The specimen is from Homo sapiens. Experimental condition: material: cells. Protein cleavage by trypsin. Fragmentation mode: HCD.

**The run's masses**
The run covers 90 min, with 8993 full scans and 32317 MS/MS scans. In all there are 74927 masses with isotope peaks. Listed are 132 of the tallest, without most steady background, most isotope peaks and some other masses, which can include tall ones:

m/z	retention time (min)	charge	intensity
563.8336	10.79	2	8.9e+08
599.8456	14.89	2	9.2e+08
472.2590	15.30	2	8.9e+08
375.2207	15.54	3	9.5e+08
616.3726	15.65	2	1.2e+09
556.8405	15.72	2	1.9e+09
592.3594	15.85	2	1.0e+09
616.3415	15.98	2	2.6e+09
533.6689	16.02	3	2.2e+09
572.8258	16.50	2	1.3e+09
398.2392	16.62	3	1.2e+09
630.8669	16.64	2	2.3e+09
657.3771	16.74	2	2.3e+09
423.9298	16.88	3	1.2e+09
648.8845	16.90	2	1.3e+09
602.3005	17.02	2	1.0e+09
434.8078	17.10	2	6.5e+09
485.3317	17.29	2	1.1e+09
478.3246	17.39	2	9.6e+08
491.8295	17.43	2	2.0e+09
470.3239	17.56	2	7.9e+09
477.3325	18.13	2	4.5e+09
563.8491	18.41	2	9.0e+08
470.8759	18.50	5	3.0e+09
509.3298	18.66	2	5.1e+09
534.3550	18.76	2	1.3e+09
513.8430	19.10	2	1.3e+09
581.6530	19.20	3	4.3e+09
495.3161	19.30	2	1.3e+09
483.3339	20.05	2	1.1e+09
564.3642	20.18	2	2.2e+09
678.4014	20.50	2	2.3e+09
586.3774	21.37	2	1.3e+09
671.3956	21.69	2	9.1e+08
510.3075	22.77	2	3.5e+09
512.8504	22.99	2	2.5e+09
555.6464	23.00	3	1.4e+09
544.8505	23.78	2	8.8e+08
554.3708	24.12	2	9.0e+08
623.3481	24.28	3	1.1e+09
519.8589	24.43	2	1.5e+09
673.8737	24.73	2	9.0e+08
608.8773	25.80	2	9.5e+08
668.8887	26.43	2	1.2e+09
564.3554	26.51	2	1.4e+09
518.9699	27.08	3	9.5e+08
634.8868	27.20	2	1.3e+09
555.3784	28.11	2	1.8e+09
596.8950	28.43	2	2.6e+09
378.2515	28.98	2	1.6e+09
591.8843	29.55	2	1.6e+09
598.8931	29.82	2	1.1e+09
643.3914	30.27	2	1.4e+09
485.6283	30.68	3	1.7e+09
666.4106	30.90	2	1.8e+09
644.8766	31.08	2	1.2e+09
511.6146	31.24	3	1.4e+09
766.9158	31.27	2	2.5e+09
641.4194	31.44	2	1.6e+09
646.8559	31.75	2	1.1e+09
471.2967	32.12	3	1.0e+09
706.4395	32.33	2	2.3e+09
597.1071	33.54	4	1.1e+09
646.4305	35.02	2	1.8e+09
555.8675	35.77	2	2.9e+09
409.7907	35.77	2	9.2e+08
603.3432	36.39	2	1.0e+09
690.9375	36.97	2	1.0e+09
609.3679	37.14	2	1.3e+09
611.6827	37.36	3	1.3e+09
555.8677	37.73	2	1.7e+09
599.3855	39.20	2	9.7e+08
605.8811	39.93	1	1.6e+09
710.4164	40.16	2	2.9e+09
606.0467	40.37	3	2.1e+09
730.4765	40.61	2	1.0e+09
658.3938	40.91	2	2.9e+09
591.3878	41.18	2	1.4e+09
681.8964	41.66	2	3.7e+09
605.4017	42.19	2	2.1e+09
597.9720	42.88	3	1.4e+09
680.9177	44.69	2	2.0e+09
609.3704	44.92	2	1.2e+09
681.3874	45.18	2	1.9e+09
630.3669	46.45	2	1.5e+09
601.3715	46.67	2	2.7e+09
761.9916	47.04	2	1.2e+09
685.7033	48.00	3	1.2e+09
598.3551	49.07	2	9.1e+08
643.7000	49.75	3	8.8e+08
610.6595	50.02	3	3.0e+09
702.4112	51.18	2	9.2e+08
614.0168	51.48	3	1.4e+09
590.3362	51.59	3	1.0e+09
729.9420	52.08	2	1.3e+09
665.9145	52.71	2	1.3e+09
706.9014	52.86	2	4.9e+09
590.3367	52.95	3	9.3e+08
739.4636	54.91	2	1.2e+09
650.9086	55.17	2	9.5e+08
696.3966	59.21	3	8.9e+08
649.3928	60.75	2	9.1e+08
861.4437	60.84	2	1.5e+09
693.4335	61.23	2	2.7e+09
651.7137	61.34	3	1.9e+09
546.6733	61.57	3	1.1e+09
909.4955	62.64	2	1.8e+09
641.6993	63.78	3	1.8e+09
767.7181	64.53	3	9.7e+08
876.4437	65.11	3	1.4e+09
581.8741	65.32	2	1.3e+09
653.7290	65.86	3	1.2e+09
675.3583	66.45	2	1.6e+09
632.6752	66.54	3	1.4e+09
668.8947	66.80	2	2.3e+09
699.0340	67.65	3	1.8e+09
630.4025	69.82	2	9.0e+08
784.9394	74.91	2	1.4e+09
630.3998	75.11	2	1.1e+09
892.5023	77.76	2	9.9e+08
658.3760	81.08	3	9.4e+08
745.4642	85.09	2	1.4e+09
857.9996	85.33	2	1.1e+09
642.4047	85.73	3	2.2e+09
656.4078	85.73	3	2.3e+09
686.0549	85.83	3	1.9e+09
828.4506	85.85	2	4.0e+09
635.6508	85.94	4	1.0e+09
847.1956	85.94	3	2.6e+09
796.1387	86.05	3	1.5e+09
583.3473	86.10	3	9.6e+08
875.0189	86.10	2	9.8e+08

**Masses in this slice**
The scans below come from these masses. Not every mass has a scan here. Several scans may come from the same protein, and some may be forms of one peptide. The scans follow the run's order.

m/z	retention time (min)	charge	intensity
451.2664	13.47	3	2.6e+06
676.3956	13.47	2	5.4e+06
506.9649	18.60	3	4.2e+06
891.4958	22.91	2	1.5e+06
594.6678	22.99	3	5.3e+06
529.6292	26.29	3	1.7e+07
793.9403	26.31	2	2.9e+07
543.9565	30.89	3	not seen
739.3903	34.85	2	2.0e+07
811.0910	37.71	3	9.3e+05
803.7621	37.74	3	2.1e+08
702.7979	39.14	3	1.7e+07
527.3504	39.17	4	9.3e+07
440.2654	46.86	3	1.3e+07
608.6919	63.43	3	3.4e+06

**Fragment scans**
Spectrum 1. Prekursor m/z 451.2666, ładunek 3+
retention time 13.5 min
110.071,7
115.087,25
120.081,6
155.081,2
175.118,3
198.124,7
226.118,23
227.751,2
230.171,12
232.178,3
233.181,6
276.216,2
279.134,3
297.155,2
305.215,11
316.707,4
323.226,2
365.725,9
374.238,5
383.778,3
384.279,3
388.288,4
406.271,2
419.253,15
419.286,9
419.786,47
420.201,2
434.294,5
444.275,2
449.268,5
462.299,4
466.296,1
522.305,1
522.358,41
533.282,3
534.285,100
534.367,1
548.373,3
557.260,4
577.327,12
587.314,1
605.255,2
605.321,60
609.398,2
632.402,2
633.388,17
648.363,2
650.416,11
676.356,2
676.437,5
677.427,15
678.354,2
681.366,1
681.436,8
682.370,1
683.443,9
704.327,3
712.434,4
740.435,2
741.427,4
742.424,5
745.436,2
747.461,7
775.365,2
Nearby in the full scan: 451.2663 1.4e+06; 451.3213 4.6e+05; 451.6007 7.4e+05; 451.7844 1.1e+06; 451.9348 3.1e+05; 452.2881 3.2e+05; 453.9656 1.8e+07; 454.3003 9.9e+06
Suggested sequence: (+304.21)-NDAPQAK(+304.21) (confidence 99%)
Source protein: Zinc finger CCHC domain-containing protein 9 (ZCCHC9, Q8N567)
Peak labels:
  534.285 b2+
  605.321 b3+
  522.358 y2+
  226.118 int(PQ)
  633.388 y3-NH3+
  577.327 a3+
  305.215 cleaved tag
  650.416 y3+
  365.725 y4-NH3++
  198.124 int(PQ-CO)
  374.238 y4++
  434.294 y1-NH3+
  297.155 int(APQ)
  632.402 y3-H2O+
  587.314 b3-H2O+

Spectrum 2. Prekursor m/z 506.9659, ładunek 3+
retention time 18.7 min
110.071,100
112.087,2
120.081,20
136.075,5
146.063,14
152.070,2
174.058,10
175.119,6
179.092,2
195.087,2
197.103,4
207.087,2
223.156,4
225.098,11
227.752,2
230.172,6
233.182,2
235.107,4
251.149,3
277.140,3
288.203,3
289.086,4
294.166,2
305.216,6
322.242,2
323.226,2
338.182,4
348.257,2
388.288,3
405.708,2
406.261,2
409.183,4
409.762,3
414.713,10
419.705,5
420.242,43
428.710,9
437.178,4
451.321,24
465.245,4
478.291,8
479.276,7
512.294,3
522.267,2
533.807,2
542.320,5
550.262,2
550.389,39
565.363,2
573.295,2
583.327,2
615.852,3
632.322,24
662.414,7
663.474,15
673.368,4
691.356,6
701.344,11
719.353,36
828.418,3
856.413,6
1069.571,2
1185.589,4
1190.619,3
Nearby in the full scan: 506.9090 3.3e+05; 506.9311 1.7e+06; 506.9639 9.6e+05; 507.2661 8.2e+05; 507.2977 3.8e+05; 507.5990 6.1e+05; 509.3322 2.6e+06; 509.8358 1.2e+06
Suggested sequence: (+304.21)-DPDSHIVK(+304.21) (confidence 99%)
Source protein: KIF-binding protein (KIFBP, Q96EK5)
Peak labels:
  110.071 Imm-H
  420.242 b1+
  550.389 y2+
  719.353 b4+
  451.321 y1+
  632.322 b3+
  663.474 y3+
  701.344 b4-H2O+
  225.098 int(SH)
  428.710 b5++
  305.216 cleaved tag
  856.413 b5+
  691.356 a4+
  419.705 b5-H2O++
  197.103 int(SH-CO)
  223.156 int(HI-CO)
  338.182 int(SHI)
  437.178 int(PDSH)
  251.149 int(HI)
  828.418 a5+
  550.262 int(PDSHI)
  207.087 int(SH-H2O)

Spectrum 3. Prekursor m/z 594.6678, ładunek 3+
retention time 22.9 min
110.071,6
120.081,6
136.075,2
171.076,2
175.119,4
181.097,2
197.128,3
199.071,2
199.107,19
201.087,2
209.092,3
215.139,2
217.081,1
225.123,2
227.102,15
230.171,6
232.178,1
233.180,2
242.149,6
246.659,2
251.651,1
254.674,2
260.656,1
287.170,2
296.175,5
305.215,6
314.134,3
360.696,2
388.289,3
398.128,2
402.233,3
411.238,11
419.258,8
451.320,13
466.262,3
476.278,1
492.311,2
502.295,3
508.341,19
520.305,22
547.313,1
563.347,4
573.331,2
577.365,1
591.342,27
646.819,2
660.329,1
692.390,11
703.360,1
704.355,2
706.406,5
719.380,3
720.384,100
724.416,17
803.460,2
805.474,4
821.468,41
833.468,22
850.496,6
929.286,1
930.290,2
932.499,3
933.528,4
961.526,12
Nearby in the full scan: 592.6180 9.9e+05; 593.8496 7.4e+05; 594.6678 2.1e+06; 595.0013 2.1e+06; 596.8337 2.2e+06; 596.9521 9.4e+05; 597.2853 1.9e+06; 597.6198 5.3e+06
Suggested sequence: (+304.21)-NTAELQPESGK(+304.21) (confidence 99%)
Source protein: Protein phosphatase 1G (PPM1G, O15355)
Peak labels:
  720.384 b4+
  821.468 y5+
  591.342 b3+
  833.468 b5+
  520.305 b2+
  199.107 int(PE-CO)
  508.341 y2+
  724.416 y4+
  227.102 int(PE)
  451.320 y1+
  961.526 b6+
  692.390 a4+
  411.238 y5++
  419.258 b1+
  305.215 cleaved tag
  242.149 int(LQ)
  706.406 y4-H2O+
  805.474 a5+
  563.347 a3+
  933.528 a6+
  402.233 y5-H2O++
  502.295 b2-H2O+
  314.134 int(PES)
  466.262 y6-H2O++
  209.092 int(PE-H2O)
  932.499 y6-NH3+
  803.460 y5-H2O+
  573.331 b3-H2O+
  492.311 a2+
  201.087 int(AE)
  254.674 y2++
  199.071 int(ES-H2O)
  217.081 int(ES)
  577.365 y3-H2O+
  703.360 b4-NH3+

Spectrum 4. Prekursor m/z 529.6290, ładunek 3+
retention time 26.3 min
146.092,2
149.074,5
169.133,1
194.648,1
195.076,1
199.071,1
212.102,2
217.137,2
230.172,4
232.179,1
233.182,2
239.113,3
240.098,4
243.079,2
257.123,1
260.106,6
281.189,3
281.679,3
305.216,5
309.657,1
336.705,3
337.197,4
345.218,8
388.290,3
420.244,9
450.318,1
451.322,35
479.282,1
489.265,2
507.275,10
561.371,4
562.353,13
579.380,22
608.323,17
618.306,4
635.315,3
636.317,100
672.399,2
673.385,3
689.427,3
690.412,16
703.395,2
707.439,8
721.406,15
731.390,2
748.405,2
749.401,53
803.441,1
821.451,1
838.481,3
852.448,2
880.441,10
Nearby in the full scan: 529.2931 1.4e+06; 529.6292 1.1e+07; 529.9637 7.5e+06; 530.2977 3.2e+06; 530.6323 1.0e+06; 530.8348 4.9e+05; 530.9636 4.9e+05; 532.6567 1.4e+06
Suggested sequence: (+304.21)-DSEIMQQK(+304.21) (confidence 99%)
Source protein: Small EDRK-rich factor 2 (SERF2, P84101)
Peak labels:
  636.317 b3+
  749.401 b4+
  451.322 y1+
  579.380 y2+
  608.323 a3+
  690.412 y3-NH3+
  721.406 a4+
  562.353 y2-NH3+
  507.275 b2+
  880.441 b5+
  420.244 b1+
  707.439 y3+
  260.106 int(MQ)
  305.216 cleaved tag
  618.306 b3-H2O+
  561.371 y2-H2O+
  281.679 y2-NH3++
  689.427 y3-H2O+
  838.481 y4+
  489.265 b2-H2O+
  852.448 a5+
  731.390 b4-H2O+
  821.451 y4-NH3+
  479.282 a2+
  257.123 int(QQ)

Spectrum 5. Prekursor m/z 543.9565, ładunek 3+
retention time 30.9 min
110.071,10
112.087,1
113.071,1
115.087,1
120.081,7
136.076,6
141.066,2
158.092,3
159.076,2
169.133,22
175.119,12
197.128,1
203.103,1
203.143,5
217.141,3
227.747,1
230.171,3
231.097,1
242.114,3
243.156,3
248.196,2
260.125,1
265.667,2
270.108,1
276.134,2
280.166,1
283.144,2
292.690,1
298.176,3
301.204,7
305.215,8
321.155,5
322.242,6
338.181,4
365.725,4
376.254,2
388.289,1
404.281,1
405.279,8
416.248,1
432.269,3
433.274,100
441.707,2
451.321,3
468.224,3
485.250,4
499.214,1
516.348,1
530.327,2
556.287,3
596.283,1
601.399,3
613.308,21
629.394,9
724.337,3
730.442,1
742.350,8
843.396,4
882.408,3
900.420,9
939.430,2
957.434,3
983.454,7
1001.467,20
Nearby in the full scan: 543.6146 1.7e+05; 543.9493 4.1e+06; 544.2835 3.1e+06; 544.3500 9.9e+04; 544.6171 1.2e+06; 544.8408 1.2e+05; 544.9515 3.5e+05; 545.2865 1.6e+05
Suggested sequence: (+304.21)-QPVTGTEGAFYR (confidence 99%)
Source protein: LIM and cysteine-rich domains protein 1 (LMCD1, Q9NZU5)
Peak labels:
  433.274 b1+
  169.133 int(PV-CO)
  613.308 y5+
  1001.467 y9+
  175.119 y1+
  900.420 y8+
  629.394 b3+
  405.279 a1+
  305.215 cleaved tag
  742.350 y6+
  120.081 Imm-F
  983.454 y9-H2O+
  136.076 Imm-Y
  321.155 y2-NH3+
  843.396 y7+
  338.181 y2+
  485.250 y3+
  882.408 y8-H2O+
  556.287 y4+
  242.114 int(TGT-H2O)
  298.176 int(PVT)
  601.399 a3+
  724.337 y6-H2O+
  468.224 y3-NH3+
  158.092 y1-NH3+
  159.076 int(TG)
  141.066 int(TG-H2O)
  530.327 b2+
  441.707 y8-H2O++
  276.134 int(GAF)
  197.128 int(PV)
  112.087 Imm-R-NH3
  203.103 int(TE-CO)
  260.125 int(TGT)
  730.442 b4+
  231.097 int(TE)
  280.166 int(PVT-H2O)
  596.283 y5-NH3+

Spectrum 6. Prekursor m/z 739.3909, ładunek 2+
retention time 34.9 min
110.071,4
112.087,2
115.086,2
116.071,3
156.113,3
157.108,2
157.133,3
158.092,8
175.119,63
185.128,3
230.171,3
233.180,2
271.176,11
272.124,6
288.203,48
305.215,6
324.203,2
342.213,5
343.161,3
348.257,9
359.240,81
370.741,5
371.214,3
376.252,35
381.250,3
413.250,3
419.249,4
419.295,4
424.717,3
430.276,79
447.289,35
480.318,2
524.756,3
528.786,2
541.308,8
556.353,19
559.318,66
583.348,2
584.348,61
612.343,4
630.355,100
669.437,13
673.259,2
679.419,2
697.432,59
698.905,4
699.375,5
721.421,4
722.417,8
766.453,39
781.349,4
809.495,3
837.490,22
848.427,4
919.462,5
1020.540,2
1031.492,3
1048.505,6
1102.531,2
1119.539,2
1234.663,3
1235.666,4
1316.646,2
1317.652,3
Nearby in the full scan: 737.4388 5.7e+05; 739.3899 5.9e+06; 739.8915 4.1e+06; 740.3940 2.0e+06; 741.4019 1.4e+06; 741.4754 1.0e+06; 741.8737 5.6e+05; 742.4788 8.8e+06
Suggested sequence: (+304.21)-AAHLC(+47.98)AEAALR (confidence 90%)
Source protein: Proliferation-associated protein 2G4 (PA2G4, Q9UQ80)
Peak labels:
  630.355 y6+
  359.240 y3+
  430.276 y4+
  559.318 y5+
  175.119 y1+
  584.348 b3+
  697.432 b4+
  288.203 y2+
  447.289 b2+
  376.252 b1+
  556.353 a3+
  669.437 a4+
  271.176 y2-NH3+
  348.257 a1+
  158.092 y1-NH3+
  541.308 y5-H2O+
  1048.505 b7+
  272.124 int(AEA)
  305.215 cleaved tag
  342.213 y3-NH3+
  919.462 b6+
  612.343 y6-H2O+
  110.071 Imm-H
  781.349 y7+
  419.295 a2+
  848.427 b5+
  343.161 int(AEAA)
  1031.492 y9+
  185.128 int(AL)
  524.756 b7++
  157.133 int(AL-CO)
  413.250 y4-NH3+
  424.717 b5++
  1119.539 b8+
  112.087 Imm-R-NH3
  1102.531 y10+
  679.419 b4-H2O+
  157.108 y1-H2O+

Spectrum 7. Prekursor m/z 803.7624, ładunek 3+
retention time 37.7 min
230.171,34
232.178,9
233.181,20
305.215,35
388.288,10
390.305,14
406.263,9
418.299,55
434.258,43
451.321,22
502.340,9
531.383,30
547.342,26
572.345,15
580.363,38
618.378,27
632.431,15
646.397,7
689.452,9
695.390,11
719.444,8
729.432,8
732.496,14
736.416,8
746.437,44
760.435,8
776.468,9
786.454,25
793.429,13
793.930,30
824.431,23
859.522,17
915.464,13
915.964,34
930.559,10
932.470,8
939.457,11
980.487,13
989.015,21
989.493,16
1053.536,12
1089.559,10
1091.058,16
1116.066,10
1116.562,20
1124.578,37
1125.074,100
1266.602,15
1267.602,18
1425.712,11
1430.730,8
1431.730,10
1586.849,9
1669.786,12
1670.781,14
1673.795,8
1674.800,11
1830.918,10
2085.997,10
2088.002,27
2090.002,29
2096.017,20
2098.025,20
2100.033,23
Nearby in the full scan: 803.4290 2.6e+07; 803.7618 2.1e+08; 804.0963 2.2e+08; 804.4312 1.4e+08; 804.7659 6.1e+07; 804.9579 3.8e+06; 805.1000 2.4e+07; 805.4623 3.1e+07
Suggested sequence: (+304.21)-ELAQIAGRPTEDEDEK(+304.21) (confidence 99%)
Source protein: Protein phosphatase 1G (PPM1G, O15355)
Peak labels:
  746.437 b4+
  434.258 b1+
  580.363 y2+
  305.215 cleaved tag
  618.378 b3+
  547.342 b2+
  824.431 y4+
  451.321 y1+
  1267.602 y8+ iso1
  859.522 b5+
  1266.602 y8+
  572.345 b8++
  793.429 b12++
  915.464 b14++
  939.457 y5+
  695.390 y3+
  930.559 b6+
  406.263 a1+

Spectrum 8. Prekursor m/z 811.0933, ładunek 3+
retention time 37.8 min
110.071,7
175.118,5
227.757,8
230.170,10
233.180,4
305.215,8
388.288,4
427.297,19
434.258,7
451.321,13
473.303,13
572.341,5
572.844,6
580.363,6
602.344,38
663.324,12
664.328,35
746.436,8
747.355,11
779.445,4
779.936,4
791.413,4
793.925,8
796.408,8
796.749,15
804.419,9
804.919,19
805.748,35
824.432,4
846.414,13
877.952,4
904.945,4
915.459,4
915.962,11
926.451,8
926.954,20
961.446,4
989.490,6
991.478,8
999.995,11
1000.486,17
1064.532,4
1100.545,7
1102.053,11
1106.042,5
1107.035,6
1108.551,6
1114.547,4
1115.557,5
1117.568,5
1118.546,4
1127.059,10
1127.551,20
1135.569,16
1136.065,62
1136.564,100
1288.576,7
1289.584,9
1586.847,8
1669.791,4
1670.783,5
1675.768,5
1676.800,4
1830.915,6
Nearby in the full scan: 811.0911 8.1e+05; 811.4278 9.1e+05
Suggested sequence: (+304.21)-ELAQIAGRPTEDEDEK(+304.21) with a sodium ion in place of a proton (+21.982 Da); the site is not settled (confidence 40%)
Source protein: Protein phosphatase 1G (PPM1G, O15355), if the peptide is right
Peak labels:
  602.344 y2+
  846.414 y4+
  451.321 y1+
  1289.584 y8+ iso1
  305.215 cleaved tag
  746.436 b4+
  1288.576 y8+
  434.258 b1+
  572.844 b8++ iso1
  572.341 b8++
  915.459 b14++
  961.446 y5+

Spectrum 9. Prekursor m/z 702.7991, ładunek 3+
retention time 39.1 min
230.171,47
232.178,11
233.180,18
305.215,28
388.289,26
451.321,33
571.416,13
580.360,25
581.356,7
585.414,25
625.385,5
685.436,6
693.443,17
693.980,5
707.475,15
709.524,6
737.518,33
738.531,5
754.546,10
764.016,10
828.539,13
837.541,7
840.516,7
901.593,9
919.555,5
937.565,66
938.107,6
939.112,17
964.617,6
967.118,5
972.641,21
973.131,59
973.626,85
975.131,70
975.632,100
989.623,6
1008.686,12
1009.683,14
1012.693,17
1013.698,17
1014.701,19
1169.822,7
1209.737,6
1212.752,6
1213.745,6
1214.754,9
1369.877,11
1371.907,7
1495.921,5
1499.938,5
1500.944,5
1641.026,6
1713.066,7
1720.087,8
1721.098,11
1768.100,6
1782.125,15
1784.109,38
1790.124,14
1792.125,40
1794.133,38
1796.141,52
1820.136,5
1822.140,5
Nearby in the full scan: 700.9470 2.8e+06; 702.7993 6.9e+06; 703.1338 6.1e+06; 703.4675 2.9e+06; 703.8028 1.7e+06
Suggested sequence: (+304.21)-K(+304.21)K(+304.21)PFIEK(+304.21) (confidence 99%)
Source protein: Protein LTV1 homolog (LTV1, Q96GA3)
Peak labels:
  937.565 y5+
  451.321 y1+
  737.518 b1+
  305.215 cleaved tag
  585.414 b2++
  580.360 y2+
  693.443 y3+
  707.475 b4++
  828.539 b6++
  1369.877 y6+
  764.016 b5++
  1169.822 b2+
  840.516 y4+
  709.524 a1+
  685.436 y6++
  919.555 y5-H2O+

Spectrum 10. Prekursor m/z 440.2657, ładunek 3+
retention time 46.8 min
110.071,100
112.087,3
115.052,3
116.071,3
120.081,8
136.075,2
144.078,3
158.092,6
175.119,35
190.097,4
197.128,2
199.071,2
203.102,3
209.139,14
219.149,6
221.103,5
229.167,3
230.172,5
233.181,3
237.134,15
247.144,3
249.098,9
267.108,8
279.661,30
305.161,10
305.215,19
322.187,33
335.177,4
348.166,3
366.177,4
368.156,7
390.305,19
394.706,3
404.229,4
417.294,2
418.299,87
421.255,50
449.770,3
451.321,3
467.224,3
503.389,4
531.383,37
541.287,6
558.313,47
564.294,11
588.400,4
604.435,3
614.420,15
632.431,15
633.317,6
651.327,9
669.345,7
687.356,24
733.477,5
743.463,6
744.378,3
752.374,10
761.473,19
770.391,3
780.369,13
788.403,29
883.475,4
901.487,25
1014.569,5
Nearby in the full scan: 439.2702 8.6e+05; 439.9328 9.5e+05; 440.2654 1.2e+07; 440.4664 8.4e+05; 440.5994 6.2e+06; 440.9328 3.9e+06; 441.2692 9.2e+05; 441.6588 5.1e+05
Suggested sequence: (+304.21)-LLTEHVFR (confidence 99%)
Source protein: Reticulon-4 receptor-like 2 (RTN4RL2, Q86UN3)
Peak labels:
  110.071 Imm-H
  418.299 b1+
  421.255 y3+
  558.313 y4+
  531.383 b2+
  175.119 y1+
  322.187 y2+
  279.661 y4++
  788.403 y6+
  901.487 y7+
  687.356 y5+
  390.305 a1+
  761.473 b4+
  305.215 cleaved tag
  632.431 b3+
  614.420 b3-H2O+
  237.134 int(HV)
  209.139 int(HV-CO)
  305.161 y2-NH3+
  249.098 int(EH-H2O)
  267.108 int(EH)
  120.081 Imm-F
  669.345 y5-H2O+
  368.156 int(TEH)
  158.092 y1-NH3+
  541.287 y4-NH3+
  743.463 b4-H2O+
  219.149 int(VF-CO)
  733.477 a4+
  883.475 y7-H2O+
  366.177 int(EHV)
  335.177 y5-H2O++
  503.389 a2+
  404.229 y3-NH3+
  247.144 int(VF)
  348.166 int(EHV-H2O)
  112.087 Imm-R-NH3
  770.391 y6-H2O+
  467.224 int(TEHV)
  394.706 y6++
  604.435 a3+
  449.770 b5++

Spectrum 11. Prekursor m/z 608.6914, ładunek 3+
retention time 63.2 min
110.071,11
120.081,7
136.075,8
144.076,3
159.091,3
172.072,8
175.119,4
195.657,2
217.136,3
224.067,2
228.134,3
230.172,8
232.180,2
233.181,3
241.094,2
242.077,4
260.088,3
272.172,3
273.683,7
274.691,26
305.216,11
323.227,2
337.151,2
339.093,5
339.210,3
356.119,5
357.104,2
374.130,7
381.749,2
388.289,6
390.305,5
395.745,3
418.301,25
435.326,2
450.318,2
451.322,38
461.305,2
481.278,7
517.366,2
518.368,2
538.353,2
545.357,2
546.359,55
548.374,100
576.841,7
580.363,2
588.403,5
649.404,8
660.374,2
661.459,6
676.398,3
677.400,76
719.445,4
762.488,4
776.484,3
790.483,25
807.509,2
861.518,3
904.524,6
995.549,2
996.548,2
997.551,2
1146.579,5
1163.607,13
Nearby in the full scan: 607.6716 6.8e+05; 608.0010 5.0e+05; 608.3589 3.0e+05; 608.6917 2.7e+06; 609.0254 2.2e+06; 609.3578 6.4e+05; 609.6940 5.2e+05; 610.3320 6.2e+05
Suggested sequence: (+304.21)-IQMINGSDLPK(+304.21) (confidence 99%)
Source protein: Protein LTV1 homolog (LTV1, Q96GA3)
Peak labels:
  548.374 y2+
  677.400 b3+
  546.359 b2+
  451.322 y1+
  274.691 y2++
  418.301 b1+
  790.483 b4+
  1163.607 b8+
  305.216 cleaved tag
  649.404 a3+
  172.072 int(NG)
  374.130 int(NGSD)
  904.524 b5+
  661.459 y3+
  390.305 a1+
  1146.579 b8-NH3+
  762.488 a4+
  242.077 int(GSD-H2O)
  776.484 y4+
  228.134 int(IN)
  144.076 int(NG-CO)
  260.088 int(GSD)
  518.368 a2+
  660.374 b3-NH3+

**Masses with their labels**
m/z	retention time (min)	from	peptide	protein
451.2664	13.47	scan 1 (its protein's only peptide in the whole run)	(+304.21)-NDAPQAK(+304.21)	ZCCHC9 (rests on one peptide)
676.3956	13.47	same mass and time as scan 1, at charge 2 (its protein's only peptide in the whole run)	(+304.21)-NDAPQAK(+304.21)	ZCCHC9 (rests on one peptide)
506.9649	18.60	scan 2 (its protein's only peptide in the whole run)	(+304.21)-DPDSHIVK(+304.21)	KIFBP (rests on one peptide)
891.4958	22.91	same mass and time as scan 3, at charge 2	(+304.21)-NTAELQPESGK(+304.21)	PPM1G
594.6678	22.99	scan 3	(+304.21)-NTAELQPESGK(+304.21)	PPM1G
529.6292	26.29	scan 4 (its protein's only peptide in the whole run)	(+304.21)-DSEIMQQK(+304.21)	SERF2 (rests on one peptide)
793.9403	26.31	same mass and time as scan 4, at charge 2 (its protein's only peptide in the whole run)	(+304.21)-DSEIMQQK(+304.21)	SERF2 (rests on one peptide)
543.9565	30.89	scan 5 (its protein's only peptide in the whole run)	(+304.21)-QPVTGTEGAFYR	LMCD1 (rests on one peptide)
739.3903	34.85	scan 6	(+304.21)-AAHLC(+47.98)AEAALR	PA2G4
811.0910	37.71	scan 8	(+304.21)-ELAQIAGRPTEDEDEK(+304.21) and a sodium ion in place of a proton (+21.982 Da), position not fixed by the fragments (only a guess)	PPM1G, if the peptide is right
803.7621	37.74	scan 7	(+304.21)-ELAQIAGRPTEDEDEK(+304.21)	PPM1G
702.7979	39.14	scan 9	(+304.21)-K(+304.21)K(+304.21)PFIEK(+304.21)	LTV1
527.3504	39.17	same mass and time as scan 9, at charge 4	(+304.21)-K(+304.21)K(+304.21)PFIEK(+304.21)	LTV1
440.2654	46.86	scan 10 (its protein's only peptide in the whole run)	(+304.21)-LLTEHVFR	RTN4RL2 (rests on one peptide)
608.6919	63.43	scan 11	(+304.21)-IQMINGSDLPK(+304.21)	LTV1

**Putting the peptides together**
- Scans 3 and 7: 2 peptides of Protein phosphatase 1G (PPM1G, O15355). These scans cover residues 113-128 and 509-519 of its 546 residues. Scan 8 may belong here too.
- Scans 9 and 11: 2 peptides of Protein LTV1 homolog (LTV1, Q96GA3). These scans cover residues 6-12 and 402-412 of its 475 residues.